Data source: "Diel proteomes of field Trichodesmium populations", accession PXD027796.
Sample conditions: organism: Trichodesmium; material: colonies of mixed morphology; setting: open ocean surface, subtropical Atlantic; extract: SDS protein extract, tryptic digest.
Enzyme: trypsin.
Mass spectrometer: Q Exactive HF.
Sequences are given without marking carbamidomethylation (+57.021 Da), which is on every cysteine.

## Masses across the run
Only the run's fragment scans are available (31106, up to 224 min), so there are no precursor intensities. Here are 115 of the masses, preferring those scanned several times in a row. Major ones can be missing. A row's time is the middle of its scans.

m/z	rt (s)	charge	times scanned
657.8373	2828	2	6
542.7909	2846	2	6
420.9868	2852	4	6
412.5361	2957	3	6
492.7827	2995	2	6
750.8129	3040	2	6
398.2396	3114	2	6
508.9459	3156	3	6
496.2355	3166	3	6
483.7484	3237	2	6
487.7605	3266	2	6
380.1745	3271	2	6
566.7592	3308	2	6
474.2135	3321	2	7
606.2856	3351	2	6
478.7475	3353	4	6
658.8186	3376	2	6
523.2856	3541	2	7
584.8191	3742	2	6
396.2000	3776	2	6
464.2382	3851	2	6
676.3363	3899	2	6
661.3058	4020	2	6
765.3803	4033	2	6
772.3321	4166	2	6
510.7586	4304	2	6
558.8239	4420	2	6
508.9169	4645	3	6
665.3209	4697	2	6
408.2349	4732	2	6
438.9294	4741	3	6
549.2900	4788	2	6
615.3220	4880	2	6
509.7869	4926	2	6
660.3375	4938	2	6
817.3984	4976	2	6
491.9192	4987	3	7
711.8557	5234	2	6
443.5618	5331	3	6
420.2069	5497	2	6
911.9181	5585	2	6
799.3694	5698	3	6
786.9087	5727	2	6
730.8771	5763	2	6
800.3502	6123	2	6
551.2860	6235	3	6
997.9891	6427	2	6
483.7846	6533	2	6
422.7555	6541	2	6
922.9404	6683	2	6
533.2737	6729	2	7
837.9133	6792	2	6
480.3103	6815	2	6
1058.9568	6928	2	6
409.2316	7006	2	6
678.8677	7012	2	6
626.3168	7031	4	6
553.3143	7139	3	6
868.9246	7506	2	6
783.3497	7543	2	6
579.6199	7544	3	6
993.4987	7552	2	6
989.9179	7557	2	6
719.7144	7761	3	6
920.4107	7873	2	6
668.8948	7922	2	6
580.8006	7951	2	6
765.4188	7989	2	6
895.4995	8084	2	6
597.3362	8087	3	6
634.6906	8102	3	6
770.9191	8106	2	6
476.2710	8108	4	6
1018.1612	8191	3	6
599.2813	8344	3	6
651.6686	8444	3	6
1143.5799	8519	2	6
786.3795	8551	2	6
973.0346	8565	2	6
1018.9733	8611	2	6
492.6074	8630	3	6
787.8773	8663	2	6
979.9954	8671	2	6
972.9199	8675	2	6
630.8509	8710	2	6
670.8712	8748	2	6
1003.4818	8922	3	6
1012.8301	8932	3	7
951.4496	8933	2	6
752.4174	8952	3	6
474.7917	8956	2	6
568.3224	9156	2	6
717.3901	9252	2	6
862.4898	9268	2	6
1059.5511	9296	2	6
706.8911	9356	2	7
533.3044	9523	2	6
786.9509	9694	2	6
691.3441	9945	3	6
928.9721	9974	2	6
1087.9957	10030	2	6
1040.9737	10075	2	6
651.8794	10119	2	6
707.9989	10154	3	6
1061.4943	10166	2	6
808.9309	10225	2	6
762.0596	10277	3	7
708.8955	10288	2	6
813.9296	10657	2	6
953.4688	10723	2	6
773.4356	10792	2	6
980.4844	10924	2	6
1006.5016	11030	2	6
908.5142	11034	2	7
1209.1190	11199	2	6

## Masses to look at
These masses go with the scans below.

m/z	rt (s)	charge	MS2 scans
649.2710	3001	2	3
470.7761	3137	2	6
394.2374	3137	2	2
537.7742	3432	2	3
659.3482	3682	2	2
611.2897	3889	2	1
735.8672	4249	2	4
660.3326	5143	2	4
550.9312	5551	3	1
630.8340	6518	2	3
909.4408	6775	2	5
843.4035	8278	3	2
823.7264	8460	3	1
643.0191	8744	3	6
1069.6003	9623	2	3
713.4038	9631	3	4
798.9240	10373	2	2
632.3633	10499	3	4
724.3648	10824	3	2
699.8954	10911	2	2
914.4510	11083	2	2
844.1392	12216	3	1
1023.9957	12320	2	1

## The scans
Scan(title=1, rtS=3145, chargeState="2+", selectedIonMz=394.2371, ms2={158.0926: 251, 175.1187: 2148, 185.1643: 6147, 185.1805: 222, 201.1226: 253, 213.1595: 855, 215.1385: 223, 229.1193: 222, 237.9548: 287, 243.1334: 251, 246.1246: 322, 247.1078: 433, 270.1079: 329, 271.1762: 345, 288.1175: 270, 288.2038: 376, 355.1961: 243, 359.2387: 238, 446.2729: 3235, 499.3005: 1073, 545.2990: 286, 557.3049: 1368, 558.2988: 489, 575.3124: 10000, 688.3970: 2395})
Identified fragments:
* 158.0926 = y1-NH3
* 175.1187 = y1
* 185.1643 = a2
* 213.1595 = b2
* 215.1385 = internal IE-CO
* 243.1334 = internal IE
* 270.1079 = internal ESA-H2O
* 271.1762 = y2-NH3
* 288.1175 = internal ESA
* 288.2038 = y2
* 359.2387 = y3
* 446.2729 = y4
* 557.3049 = y5-H2O
* 575.3124 = y5
* 688.3970 = y6
Likeliest peptide: VIESALR
Confidence: almost certain, 99%

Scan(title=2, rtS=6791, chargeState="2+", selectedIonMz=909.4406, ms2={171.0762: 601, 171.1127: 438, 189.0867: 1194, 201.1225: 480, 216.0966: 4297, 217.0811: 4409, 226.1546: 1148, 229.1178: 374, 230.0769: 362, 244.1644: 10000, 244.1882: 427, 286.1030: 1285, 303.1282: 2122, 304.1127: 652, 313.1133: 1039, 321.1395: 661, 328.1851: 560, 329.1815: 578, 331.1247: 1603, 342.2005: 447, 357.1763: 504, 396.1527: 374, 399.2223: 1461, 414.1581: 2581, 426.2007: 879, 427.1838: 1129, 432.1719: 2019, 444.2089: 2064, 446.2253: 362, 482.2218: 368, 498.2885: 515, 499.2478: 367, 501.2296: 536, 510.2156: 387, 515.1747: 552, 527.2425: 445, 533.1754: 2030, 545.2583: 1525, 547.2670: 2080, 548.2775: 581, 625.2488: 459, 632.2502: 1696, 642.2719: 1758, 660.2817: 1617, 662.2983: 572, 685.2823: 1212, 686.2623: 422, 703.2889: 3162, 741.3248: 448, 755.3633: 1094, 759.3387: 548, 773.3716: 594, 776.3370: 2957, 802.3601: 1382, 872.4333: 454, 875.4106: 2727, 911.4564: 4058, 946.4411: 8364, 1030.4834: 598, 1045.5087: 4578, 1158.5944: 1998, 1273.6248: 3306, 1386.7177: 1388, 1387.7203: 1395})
Identified fragments:
* 171.1127 = internal VA
* 189.0867 = a2
* 201.1225 = internal LD-CO
* 216.0966 = internal SQ
* 217.0811 = b2
* 226.1546 = y2-H2O
* 229.1178 = internal LD
* 230.0769 = internal ND
* 244.1644 = y2
* 286.1030 = b3-H2O
* 304.1127 = b3
* 313.1133 = internal DSQ-H2O
* 328.1851 = internal DLV
* 329.1815 = internal SQL
* 331.1247 = internal DSQ
* 342.2005 = internal LDL
* 357.1763 = internal QLD
* 399.2223 = internal DLVA
* 414.1581 = b4-H2O
* 432.1719 = b4
* 444.2089 = internal DSQL
* 446.2253 = y4
* 527.2425 = b5-H2O
* 545.2583 = b5
* 547.2670 = y5
* 642.2719 = b6-H2O
* 660.2817 = b6
* 662.2983 = y6
* 755.3633 = b7-H2O
* 773.3716 = b7
* 776.3370 = y7
* 872.4333 = b8
* 875.4106 = y8
* 946.4411 = y9
* 1045.5087 = y10
* 1158.5944 = y11
* 1273.6248 = y12
* 1386.7177 = y13
* 1387.7203 = y13+i
Likeliest peptide: TDSQLDLVAVNDTSDPK
Confidence: almost certain, 99%

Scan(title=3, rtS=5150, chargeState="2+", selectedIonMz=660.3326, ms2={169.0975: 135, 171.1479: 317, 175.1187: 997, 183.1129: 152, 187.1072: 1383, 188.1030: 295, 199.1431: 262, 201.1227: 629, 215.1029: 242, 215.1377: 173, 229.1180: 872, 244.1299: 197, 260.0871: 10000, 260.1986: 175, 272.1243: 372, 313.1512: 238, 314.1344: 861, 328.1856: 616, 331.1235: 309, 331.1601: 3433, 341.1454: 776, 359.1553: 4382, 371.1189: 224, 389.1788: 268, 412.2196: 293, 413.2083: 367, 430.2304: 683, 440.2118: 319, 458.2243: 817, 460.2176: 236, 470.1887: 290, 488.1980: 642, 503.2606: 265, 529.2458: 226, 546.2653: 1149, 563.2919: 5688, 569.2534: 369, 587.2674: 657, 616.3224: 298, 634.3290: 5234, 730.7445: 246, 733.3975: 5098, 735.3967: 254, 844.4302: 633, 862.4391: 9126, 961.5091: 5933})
Identified fragments: no assignments
Likeliest peptide: unknown

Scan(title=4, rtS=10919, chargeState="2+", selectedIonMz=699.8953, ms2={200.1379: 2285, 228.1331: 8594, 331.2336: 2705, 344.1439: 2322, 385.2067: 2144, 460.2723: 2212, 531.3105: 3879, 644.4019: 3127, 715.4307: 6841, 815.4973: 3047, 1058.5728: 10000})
Identified fragments:
* 200.1379 = a3
* 228.1331 = b3
* 331.2336 = y3
* 344.1439 = internal DEV
* 385.2067 = internal ALAE
* 460.2723 = y4
* 531.3105 = y5
* 644.4019 = y6
* 715.4307 = y7
* 1058.5728 = y10
Likeliest peptide: GGIIDEVALAEALK
Confidence: almost certain, 99%

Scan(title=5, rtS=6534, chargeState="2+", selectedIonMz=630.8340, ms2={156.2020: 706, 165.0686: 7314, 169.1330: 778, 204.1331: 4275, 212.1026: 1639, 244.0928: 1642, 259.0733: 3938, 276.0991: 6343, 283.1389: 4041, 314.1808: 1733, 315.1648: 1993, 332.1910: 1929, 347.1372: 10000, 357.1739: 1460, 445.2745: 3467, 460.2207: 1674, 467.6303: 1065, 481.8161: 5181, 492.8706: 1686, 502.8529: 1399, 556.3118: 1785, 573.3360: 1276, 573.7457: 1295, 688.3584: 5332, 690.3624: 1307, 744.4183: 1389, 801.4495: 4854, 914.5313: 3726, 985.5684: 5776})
Identified fragments:
* 204.1331 = y2
* 244.0928 = internal DQ
* 314.1808 = y3-H2O
* 315.1648 = y3-NH3
* 332.1910 = y3
* 347.1372 = b3
* 357.1739 = internal IDQ
* 445.2745 = y4
* 460.2207 = b4
* 556.3118 = y5-NH3
* 573.3360 = y5
* 688.3584 = y6
* 801.4495 = y7
* 914.5313 = y8
Likeliest peptide: MQSLIDQLQGK
Confidence: highly likely, 95%

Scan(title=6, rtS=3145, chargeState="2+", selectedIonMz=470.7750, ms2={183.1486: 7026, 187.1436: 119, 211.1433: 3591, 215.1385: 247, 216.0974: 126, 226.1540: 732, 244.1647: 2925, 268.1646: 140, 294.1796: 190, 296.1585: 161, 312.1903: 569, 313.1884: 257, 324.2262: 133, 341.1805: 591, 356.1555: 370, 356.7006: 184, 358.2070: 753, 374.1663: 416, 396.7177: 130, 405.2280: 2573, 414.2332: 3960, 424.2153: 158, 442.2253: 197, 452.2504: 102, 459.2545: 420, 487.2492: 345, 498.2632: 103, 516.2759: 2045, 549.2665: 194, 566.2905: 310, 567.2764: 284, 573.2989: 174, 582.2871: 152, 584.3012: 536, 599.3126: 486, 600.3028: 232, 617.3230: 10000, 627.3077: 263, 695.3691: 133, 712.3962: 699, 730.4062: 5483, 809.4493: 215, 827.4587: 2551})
Identified fragments:
* 183.1486 = a2
* 187.1436 = internal LT-CO
* 211.1433 = b2
* 215.1385 = internal LT
* 216.0974 = internal TN
* 226.1540 = y2-H2O
* 244.1647 = y2
* 294.1796 = internal PLT-H2O
* 312.1903 = internal PLT
* 324.2262 = b3
* 341.1805 = y3-NH3
* 356.7006 = y7-H2O^2
* 358.2070 = y3
* 374.1663 = internal TGTN
* 405.2280 = y8-H2O^2
* 414.2332 = y8^2
* 442.2253 = y4-NH3
* 459.2545 = y4
* 498.2632 = y5-H2O
* 516.2759 = y5
* 584.3012 = internal PLTGTN
* 599.3126 = y6-H2O
* 600.3028 = y6-NH3
* 617.3230 = y6
* 712.3962 = y7-H2O
* 730.4062 = y7
* 809.4493 = y8-H2O
* 827.4587 = y8
Likeliest peptide: IPLTGTNPK
Confidence: almost certain, 99%

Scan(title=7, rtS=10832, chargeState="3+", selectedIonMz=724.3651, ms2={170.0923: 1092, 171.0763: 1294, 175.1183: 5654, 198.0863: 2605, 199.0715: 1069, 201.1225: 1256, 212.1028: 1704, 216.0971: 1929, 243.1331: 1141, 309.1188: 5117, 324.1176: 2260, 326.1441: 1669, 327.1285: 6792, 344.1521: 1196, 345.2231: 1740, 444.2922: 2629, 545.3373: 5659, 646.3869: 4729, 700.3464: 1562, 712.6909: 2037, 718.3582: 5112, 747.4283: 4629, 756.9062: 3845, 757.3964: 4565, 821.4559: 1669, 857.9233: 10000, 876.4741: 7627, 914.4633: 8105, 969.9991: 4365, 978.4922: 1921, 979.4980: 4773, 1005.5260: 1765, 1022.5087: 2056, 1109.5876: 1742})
Identified fragments:
* 175.1183 = y1
* 198.0863 = b2-H2O
* 199.0715 = b2-NH3
* 201.1225 = internal LS
* 216.0971 = b2
* 326.1441 = b3-H2O
* 327.1285 = b3-NH3
* 344.1521 = b3
* 444.2922 = y4
* 545.3373 = y5
* 646.3869 = y6
* 700.3464 = y13^2
* 718.3582 = p-H2O^3
* 747.4283 = y7
* 857.9233 = y16^2
* 876.4741 = y8
* 914.4633 = y17^2
* 978.4922 = y18^2
Likeliest peptide: QSQLSDLIGTTEETTTGIVR with a sodium ion in place of a proton (+21.982 Da); the site is not settled
Confidence: highly likely, 90%

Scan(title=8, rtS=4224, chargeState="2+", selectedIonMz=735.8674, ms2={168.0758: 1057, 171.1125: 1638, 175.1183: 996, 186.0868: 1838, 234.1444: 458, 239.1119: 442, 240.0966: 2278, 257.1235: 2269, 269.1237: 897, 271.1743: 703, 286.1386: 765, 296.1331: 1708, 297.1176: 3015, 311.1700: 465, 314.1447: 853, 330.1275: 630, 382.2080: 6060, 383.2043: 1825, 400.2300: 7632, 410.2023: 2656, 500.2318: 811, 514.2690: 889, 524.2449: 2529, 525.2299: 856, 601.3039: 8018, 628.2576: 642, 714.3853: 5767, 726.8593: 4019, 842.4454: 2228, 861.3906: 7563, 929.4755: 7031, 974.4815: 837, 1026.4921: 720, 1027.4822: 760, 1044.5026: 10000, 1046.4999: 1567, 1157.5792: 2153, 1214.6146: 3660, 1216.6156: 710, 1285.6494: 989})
Identified fragments:
* 168.0758 = b2-H2O
* 171.1125 = internal GI
* 175.1183 = y1
* 186.0868 = b2
* 239.1119 = b3-H2O
* 240.0966 = b3-NH3
* 257.1235 = b3
* 269.1237 = internal NPG
* 286.1386 = internal GID
* 296.1331 = b4-H2O
* 297.1176 = b4-NH3
* 314.1447 = b4
* 383.2043 = y4-NH3
* 400.2300 = y4
* 410.2023 = b5-NH3
* 514.2690 = y5
* 524.2449 = b6-H2O
* 525.2299 = b6-NH3
* 601.3039 = y6
* 714.3853 = y7
* 726.8593 = p-H2O^2
* 842.4454 = y8
* 929.4755 = y9
* 1026.4921 = y10-H2O
* 1027.4822 = y10-NH3
* 1044.5026 = y10
* 1157.5792 = y11
* 1214.6146 = y12
* 1285.6494 = y13
Likeliest peptide: QGAGIDSQISNPGAR
Confidence: almost certain, 99%

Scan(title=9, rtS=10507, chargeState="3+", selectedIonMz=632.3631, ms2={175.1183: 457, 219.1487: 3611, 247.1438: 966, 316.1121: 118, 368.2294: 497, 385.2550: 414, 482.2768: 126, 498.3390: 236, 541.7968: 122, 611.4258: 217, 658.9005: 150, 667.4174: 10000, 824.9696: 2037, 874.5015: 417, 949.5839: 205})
Identified fragments:
* 175.1183 = y1
* 219.1487 = a2
* 247.1438 = b2
* 316.1121 = internal AED
* 368.2294 = y3-NH3
* 385.2550 = y3
* 498.3390 = y4
* 611.4258 = y5
* 658.9005 = y11-NH3^2
* 667.4174 = y11^2
* 824.9696 = y14^2
* 874.5015 = y15^2
* 949.5839 = y8-H2O
Likeliest peptide: FVAEDPR[+14.0157]VEQVLLPLR
Confidence: less likely, 30%
Alternatives: FVAEDPRVE[+14.0157]QVLLPLR - less likely, 5%

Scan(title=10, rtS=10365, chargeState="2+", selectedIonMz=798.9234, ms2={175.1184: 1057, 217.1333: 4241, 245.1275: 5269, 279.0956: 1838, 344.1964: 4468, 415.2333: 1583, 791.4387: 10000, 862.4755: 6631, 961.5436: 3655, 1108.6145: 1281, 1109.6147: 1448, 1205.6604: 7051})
Identified fragments:
* 175.1184 = y1
* 217.1333 = internal PF-CO
* 245.1275 = internal PF
* 279.0956 = b2
* 344.1964 = internal PFV
* 415.2333 = internal PFVA
* 791.4387 = y7
* 862.4755 = y8
* 961.5436 = y9
* 1108.6145 = y10
* 1109.6147 = y10+i
* 1205.6604 = y11
Likeliest peptide: YDIPFVAPGTYVVR
Confidence: almost certain, 99%

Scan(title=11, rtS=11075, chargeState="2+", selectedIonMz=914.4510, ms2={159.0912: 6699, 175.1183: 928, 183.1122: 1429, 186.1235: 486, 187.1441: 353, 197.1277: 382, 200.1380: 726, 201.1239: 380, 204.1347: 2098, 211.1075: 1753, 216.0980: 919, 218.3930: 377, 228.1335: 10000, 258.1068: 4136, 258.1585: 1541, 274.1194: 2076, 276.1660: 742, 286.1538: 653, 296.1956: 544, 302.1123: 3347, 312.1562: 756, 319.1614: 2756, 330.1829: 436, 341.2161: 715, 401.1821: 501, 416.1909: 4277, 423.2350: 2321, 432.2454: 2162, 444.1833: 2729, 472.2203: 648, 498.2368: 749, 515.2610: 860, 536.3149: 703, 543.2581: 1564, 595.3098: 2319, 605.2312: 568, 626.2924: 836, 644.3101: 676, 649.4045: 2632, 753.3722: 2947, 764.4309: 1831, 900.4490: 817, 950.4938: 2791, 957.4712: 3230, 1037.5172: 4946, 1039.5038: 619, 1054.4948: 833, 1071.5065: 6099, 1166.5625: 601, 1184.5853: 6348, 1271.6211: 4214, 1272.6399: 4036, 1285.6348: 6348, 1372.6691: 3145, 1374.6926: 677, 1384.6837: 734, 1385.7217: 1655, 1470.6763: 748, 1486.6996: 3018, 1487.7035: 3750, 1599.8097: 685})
Identified fragments:
* 159.0912 = imm W
* 183.1122 = internal VT-H2O
* 186.1235 = y2-H2O
* 200.1380 = internal IN-CO
* 201.1239 = internal VT
* 204.1347 = y2
* 228.1335 = internal IN
* 258.1068 = b3
* 258.1585 = internal WV-CO
* 274.1194 = internal DW-CO
* 286.1538 = internal WV
* 302.1123 = internal DW
* 319.1614 = y3
* 401.1821 = internal DWV
* 416.1909 = a4
* 432.2454 = y4
* 444.1833 = b4
* 472.2203 = internal ADWV
* 515.2610 = a5
* 543.2581 = b5
* 595.3098 = y5
* 626.2924 = b6-H2O
* 644.3101 = b6
* 753.3722 = y7
* 900.4490 = y8
* 957.4712 = y9
* 1054.4948 = y10-NH3
* 1071.5065 = y10
* 1166.5625 = y11-H2O
* 1184.5853 = y11
* 1285.6348 = y12
* 1384.6837 = y13
Likeliest peptide: AADWVTINGFGTYLDGK
Confidence: almost certain, 99%

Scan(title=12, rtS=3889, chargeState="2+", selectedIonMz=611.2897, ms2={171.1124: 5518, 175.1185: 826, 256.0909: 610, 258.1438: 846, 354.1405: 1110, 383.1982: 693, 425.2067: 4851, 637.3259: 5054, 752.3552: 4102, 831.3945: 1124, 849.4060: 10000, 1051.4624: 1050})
Identified fragments:
* 171.1124 = b2
* 175.1185 = y1
* 258.1438 = b3
* 425.2067 = y7^2
* 637.3259 = y5
* 752.3552 = y6
* 831.3945 = y7-H2O
* 849.4060 = y7
* 1051.4624 = y9
Likeliest peptide: VASDPN[+0.9840]GELYR
Confidence: almost certain, 99%

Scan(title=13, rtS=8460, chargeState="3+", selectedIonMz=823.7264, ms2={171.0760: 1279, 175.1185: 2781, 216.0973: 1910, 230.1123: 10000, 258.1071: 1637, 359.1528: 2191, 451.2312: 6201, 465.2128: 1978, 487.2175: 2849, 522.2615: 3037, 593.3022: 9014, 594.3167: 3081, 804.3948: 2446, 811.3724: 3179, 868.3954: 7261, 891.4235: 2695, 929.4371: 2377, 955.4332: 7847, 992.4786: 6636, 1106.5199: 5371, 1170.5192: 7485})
Identified fragments: no assignments
Likeliest peptide: no confident match

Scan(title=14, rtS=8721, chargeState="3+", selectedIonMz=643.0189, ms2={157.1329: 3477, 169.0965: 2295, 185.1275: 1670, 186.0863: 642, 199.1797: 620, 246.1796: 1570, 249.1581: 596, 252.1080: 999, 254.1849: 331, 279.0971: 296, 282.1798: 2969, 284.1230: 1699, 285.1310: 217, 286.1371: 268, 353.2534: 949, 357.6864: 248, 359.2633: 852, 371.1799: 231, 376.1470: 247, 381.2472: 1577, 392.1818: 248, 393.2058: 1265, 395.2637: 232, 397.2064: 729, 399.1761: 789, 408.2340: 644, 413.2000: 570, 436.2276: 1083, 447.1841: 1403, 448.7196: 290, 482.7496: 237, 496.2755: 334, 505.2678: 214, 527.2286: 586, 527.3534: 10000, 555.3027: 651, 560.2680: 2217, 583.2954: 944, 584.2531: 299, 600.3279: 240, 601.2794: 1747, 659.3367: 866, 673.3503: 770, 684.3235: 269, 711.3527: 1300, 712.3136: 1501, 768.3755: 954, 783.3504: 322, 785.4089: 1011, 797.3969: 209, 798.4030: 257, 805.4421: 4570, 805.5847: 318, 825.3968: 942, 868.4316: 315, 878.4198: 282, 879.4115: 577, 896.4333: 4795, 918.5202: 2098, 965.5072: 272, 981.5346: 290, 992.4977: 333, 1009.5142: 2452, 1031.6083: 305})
Identified fragments:
* 157.1329 = a2
* 169.0965 = internal PA
* 185.1275 = b2
* 186.0863 = internal QG
* 246.1796 = y2
* 252.1080 = internal GGH
* 279.0971 = internal YD
* 282.1798 = internal PAI
* 284.1230 = internal DPA
* 285.1310 = internal HF
* 359.2633 = y3
* 376.1470 = internal YDP
* 381.2472 = internal PAIV
* 392.1818 = internal IYD
* 397.2064 = internal DPAI
* 399.1761 = internal GGHF
* 408.2340 = a5
* 436.2276 = b5
* 447.1841 = internal YDPA
* 448.7196 = b9^2
* 527.3534 = y5
* 555.3027 = a6
* 583.2954 = b6
* 600.3279 = y11-NH3^2
* 711.3527 = b7
* 768.3755 = b8
* 805.4421 = y7
* 868.4316 = a9
* 878.4198 = b9-H2O
* 879.4115 = b9-NH3
* 896.4333 = b9
* 918.5202 = y8
* 992.4977 = b10-NH3
* 1009.5142 = b10
* 1031.6083 = y9
Likeliest peptide: ALGGHFQGQLIYDPAIVK
Confidence: almost certain, 99%

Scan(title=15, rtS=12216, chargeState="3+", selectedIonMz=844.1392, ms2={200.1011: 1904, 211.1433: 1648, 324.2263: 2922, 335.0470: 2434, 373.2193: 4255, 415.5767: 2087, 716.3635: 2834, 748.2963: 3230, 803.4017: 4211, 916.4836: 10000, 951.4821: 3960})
Identified fragments:
* 200.1011 = b2
* 211.1433 = internal PL
* 324.2263 = internal PLL
* 373.2193 = y3
* 716.3635 = y6
* 803.4017 = y7
* 916.4836 = y8
* 951.4821 = b9
Likeliest peptide: AQNQPELAVPLLVQIISSQQPTR
Confidence: highly likely, 90%

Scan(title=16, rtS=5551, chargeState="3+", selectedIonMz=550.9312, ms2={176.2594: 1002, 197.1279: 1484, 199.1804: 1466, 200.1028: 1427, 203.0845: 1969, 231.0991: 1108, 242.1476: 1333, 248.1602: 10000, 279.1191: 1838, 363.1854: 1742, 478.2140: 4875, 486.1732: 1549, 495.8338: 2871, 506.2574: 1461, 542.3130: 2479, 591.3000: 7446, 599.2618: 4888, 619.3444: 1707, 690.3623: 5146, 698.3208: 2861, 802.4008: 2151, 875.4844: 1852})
Identified fragments:
* 200.1028 = internal AQ
* 231.0991 = y4-NH3^2
* 248.1602 = y2
* 363.1854 = y3
* 478.2140 = y4
* 486.1732 = b4
* 591.3000 = y5
* 599.2618 = b5
* 690.3623 = y6
* 698.3208 = b6-CH4SO
Likeliest peptide: SNM[+15.9949]HIYAQVIDDTK
Confidence: almost certain, 99%

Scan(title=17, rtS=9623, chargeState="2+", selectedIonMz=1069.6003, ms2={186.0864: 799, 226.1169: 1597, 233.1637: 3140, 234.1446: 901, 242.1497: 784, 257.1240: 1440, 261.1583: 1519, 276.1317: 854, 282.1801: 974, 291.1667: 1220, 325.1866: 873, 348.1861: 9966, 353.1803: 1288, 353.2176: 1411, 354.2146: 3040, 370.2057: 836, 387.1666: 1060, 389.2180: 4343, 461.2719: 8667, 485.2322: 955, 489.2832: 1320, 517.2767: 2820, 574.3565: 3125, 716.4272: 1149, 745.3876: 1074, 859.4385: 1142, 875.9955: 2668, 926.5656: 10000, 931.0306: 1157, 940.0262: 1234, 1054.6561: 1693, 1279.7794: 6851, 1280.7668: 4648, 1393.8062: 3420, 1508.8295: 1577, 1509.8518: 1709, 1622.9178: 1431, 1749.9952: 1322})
Identified fragments:
* 186.0864 = internal QG
* 226.1169 = internal PQ
* 233.1637 = a2
* 234.1446 = y2
* 242.1497 = internal LQ
* 257.1240 = internal QGA
* 261.1583 = b2
* 282.1801 = internal PLA
* 291.1667 = y3
* 348.1861 = y4
* 353.2176 = internal PLAA
* 354.2146 = internal PQK
* 370.2057 = internal LQGA
* 389.2180 = b3
* 461.2719 = y5
* 489.2832 = a5
* 517.2767 = b5
* 574.3565 = y6
* 716.4272 = y8
* 745.3876 = b7
* 859.4385 = b8
* 926.5656 = y10
* 931.0306 = y19-NH3^2
* 1054.6561 = y11
* 1279.7794 = y13
* 1393.8062 = y14
* 1508.8295 = y15
* 1749.9952 = y18
Likeliest peptide: FLQGAIDNPQKPLAAIIGGSK
Confidence: almost certain, 99%

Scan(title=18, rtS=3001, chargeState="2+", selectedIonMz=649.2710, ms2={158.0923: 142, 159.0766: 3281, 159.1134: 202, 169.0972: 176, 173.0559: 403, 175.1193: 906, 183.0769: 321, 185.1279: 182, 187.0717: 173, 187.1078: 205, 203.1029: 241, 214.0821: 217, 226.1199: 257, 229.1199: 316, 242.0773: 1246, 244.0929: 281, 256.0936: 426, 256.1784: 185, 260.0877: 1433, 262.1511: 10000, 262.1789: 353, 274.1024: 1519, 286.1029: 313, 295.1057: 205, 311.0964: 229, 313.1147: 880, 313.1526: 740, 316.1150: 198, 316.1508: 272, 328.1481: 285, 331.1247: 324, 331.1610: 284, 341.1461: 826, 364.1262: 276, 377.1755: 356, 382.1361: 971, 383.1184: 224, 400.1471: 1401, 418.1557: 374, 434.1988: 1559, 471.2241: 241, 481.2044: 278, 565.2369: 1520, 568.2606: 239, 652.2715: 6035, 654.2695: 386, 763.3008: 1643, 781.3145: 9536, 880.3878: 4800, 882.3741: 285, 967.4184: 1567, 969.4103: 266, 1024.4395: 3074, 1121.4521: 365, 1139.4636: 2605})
Identified fragments:
* 158.0923 = y1-NH3
* 159.0766 = b2
* 159.1134 = internal SV-CO
* 169.0972 = internal SV-H2O
* 173.0559 = internal DG
* 175.1193 = y1
* 187.0717 = internal AD
* 187.1078 = internal SV
* 229.1199 = internal VE
* 242.0773 = internal DGS-H2O
* 244.0929 = internal ADG
* 256.0936 = b3-H2O
* 260.0877 = internal DGS
* 262.1511 = y2
* 274.1024 = b3
* 313.1147 = b4-H2O
* 316.1508 = internal SVE
* 331.1247 = b4
* 377.1755 = y3
* 400.1471 = b5-H2O
* 418.1557 = b5
* 434.1988 = y4
* 565.2369 = y5
* 652.2715 = y6
* 763.3008 = y7-H2O
* 781.3145 = y7
* 880.3878 = y8
* 967.4184 = y9
* 1024.4395 = y10
* 1121.4521 = y11-H2O
* 1139.4636 = y11
Likeliest peptide: SADGSVESMGDSR
Confidence: almost certain, 99%

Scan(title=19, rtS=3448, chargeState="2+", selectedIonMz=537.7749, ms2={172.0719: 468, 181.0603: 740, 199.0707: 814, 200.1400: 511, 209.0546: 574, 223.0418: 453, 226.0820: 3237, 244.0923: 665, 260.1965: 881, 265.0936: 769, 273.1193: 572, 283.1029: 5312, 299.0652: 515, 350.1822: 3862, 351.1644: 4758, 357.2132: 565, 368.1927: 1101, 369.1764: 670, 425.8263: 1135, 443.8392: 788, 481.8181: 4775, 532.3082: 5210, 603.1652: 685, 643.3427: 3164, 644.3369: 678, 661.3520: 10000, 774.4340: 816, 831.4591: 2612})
Identified fragments:
* 172.0719 = internal NG
* 226.0820 = b2-H2O
* 244.0923 = b2
* 260.1965 = y2
* 273.1193 = a3
* 283.1029 = b3-H2O
* 357.2132 = y3-NH3
* 532.3082 = y5
* 643.3427 = y6-H2O
* 661.3520 = y6
* 774.4340 = y7
* 831.4591 = y8
Likeliest peptide: ENGIEGTNLK
Confidence: highly likely, 95%

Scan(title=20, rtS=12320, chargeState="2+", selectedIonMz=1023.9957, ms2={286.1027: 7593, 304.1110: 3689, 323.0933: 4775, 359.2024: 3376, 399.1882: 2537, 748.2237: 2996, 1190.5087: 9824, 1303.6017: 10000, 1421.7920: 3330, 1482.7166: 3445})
Identified fragments:
* 286.1027 = b3-H2O
* 304.1110 = b3
* 359.2024 = y3
* 399.1882 = b4-H2O
* 1190.5087 = y10
* 1303.6017 = y11
Likeliest peptide: SESLLDVIDEMNGWVSPR
Confidence: about even, 60%

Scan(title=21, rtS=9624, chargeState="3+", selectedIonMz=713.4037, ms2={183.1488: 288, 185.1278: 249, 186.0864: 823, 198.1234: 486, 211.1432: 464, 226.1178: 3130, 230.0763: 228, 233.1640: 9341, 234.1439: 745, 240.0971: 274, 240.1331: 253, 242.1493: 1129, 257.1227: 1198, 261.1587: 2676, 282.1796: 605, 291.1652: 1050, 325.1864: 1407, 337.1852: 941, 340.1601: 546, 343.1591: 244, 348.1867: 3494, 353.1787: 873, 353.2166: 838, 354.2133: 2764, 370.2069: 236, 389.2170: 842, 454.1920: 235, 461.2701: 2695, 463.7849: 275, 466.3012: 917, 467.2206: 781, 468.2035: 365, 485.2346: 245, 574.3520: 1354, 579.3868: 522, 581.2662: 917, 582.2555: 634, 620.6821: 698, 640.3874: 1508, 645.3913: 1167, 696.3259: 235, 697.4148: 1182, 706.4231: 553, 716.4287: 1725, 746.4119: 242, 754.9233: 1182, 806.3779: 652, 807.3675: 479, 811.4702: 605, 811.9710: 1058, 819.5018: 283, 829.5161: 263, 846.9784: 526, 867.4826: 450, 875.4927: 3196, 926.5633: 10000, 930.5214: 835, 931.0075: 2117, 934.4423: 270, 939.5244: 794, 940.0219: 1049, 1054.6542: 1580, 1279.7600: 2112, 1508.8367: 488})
Same neutral mass as scan 17, at another charge and at about the same time. Shared peaks include scan 17's y4, y5, y6, y8, y10, y11, y13 and y15.
Identified fragments:
* 183.1488 = internal PL-CO
* 185.1278 = internal AI
* 186.0864 = internal QG
* 198.1234 = internal PQ-CO
* 211.1432 = internal PL
* 226.1178 = internal PQ
* 230.0763 = internal DN
* 233.1640 = a2
* 234.1439 = y2
* 242.1493 = internal LQ
* 257.1227 = internal QGA
* 261.1587 = b2
* 282.1796 = internal PLA
* 291.1652 = y3
* 340.1601 = internal NPQ
* 343.1591 = internal IDN
* 348.1867 = y4
* 353.2166 = internal PLAA
* 354.2133 = internal PQK
* 370.2069 = internal LQGA
* 389.2170 = b3
* 461.2701 = y5
* 463.7849 = y10^2
* 466.3012 = internal PLAAI
* 574.3520 = y6
* 579.3868 = internal PLAAII
* 640.3874 = y13^2
* 645.3913 = y7
* 697.4148 = y14^2
* 716.4287 = y8
* 746.4119 = y15-NH3^2
* 754.9233 = y15^2
* 811.4702 = y16^2
* 811.9710 = y16^2+i
* 829.5161 = y9
* 846.9784 = y17^2
* 875.4927 = y18^2
* 926.5633 = y10
* 930.5214 = y19-H2O^2
* 931.0075 = y19-NH3^2
* 939.5244 = y19^2
* 940.0219 = y19^2+i
* 1054.6542 = y11
* 1279.7600 = y13
* 1508.8367 = y15
Likeliest peptide: FLQGAIDNPQKPLAAIIGGSK
Confidence: almost certain, 99%

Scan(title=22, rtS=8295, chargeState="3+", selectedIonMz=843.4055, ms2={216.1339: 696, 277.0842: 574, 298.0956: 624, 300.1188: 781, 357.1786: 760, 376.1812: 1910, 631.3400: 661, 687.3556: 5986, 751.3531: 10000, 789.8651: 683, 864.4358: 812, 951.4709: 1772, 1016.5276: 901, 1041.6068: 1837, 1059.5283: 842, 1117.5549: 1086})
Identified fragments:
* 216.1339 = b2
* 277.0842 = internal EM[+15.9949]
* 357.1786 = internal QDL
* 376.1812 = y6^2
* 687.3556 = y6-CH4SO
* 751.3531 = y6
* 864.4358 = y7
* 951.4709 = y8
* 1117.5549 = y10-CH4SO
Likeliest peptide: SKQDLIEM[+15.9949]EGTVTESLPNAM[+15.9949]FR
Confidence: less likely, 35%
Alternatives: SKQDLIEM[+15.9949]EGTVTESLP[+15.9949]NAMFR - less likely, 5%

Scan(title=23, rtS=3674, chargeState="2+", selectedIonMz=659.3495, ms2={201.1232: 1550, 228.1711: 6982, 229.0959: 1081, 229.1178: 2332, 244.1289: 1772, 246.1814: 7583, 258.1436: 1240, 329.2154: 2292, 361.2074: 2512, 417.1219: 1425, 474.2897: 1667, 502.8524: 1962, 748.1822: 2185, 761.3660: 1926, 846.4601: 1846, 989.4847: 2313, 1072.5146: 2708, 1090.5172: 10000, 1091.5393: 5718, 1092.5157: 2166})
Identified fragments:
* 201.1232 = internal TV
* 228.1711 = b2
* 229.1178 = internal VE
* 246.1814 = y2
* 329.2154 = b3
* 361.2074 = y3
* 417.1219 = internal EGDD
* 474.2897 = y4
* 761.3660 = y7
* 989.4847 = y9
* 1072.5146 = b10
* 1090.5172 = y10
Likeliest peptide: VKTVEGDDIDVK
Confidence: almost certain, 99%

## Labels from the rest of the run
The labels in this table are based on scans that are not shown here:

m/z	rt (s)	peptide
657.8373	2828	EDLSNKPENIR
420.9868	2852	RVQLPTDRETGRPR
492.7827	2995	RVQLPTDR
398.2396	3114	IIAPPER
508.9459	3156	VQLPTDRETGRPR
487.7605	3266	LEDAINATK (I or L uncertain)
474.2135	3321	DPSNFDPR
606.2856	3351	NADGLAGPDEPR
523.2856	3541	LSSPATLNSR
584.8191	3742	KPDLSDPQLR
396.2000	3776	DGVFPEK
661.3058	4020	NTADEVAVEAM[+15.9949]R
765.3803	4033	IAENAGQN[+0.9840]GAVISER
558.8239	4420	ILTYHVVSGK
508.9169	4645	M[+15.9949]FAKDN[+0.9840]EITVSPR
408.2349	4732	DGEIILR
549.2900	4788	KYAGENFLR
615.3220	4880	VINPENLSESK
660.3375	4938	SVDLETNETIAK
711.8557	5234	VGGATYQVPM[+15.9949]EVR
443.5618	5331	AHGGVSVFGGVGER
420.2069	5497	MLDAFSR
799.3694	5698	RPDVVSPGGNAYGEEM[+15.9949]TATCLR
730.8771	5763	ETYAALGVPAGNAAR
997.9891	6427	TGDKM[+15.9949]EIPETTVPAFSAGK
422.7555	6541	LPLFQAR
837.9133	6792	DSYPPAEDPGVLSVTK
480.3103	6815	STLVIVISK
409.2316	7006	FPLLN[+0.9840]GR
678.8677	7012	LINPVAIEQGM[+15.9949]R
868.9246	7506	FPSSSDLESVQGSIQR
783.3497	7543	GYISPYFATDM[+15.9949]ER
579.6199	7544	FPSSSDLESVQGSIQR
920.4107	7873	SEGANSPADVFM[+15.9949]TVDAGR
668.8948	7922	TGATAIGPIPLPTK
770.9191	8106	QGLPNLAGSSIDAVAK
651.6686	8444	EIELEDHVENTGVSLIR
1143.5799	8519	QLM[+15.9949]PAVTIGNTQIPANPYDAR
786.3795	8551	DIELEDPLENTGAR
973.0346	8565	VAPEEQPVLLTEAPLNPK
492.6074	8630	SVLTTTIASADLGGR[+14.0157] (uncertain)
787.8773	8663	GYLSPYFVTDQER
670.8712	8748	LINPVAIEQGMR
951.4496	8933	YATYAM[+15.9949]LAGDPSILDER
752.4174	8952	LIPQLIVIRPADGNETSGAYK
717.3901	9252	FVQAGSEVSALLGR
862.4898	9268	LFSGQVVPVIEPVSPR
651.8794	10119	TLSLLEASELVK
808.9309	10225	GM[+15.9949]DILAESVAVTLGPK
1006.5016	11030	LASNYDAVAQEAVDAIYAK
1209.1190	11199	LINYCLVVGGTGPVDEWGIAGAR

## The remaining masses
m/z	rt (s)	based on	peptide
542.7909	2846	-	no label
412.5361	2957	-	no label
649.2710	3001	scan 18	SADGSVESMGDSR
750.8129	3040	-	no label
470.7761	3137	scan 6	IPLTGTNPK
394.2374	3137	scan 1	VIESALR
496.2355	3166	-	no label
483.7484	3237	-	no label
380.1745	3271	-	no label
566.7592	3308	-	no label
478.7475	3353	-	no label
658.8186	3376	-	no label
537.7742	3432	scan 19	ENGIEGTNLK
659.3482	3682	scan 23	VKTVEGDDIDVK
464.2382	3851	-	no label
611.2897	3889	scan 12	VASDPN[+0.9840]GELYR
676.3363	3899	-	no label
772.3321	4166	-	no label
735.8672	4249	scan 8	QGAGIDSQISNPGAR
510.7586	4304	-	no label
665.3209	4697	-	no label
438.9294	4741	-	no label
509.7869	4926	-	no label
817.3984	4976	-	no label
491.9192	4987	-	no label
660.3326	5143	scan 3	no label
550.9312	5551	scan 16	SNM[+15.9949]HIYAQVIDDTK
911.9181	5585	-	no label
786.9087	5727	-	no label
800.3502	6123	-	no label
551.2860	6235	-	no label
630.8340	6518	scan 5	MQSLIDQLQGK
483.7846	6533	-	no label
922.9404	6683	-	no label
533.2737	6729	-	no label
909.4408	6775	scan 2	TDSQLDLVAVNDTSDPK
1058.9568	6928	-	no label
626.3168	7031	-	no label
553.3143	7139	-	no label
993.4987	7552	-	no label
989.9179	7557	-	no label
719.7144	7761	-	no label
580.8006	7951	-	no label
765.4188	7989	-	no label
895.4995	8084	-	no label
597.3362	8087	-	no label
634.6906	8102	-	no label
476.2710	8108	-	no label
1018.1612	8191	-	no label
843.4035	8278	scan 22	SKQDLIEM[+15.9949]EGTVTESLPNAM[+15.9949]FR (only a guess)
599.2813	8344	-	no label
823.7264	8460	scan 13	no label
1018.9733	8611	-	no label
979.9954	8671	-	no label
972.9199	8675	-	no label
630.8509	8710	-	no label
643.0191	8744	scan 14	ALGGHFQGQLIYDPAIVK
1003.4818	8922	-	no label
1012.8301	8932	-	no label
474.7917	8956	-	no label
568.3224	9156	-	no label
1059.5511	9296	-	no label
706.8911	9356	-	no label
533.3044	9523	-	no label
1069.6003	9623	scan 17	FLQGAIDNPQKPLAAIIGGSK
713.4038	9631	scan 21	FLQGAIDNPQKPLAAIIGGSK
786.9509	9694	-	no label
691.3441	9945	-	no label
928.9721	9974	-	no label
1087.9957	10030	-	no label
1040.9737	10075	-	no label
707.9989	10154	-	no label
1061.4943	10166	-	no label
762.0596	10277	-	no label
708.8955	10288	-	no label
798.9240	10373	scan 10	YDIPFVAPGTYVVR
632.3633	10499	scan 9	FVAEDPR[+14.0157]VEQVLLPLR (only a guess)
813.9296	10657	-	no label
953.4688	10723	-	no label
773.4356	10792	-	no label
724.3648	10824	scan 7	QSQLSDLIGTTEETTTGIVR plus a sodium ion in place of a proton (+21.982 Da), site not determined
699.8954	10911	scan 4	GGIIDEVALAEALK
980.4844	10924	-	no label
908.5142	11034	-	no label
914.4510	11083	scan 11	AADWVTINGFGTYLDGK
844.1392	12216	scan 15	AQNQPELAVPLLVQIISSQQPTR
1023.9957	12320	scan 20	SESLLDVIDEMNGWVSPR (uncertain)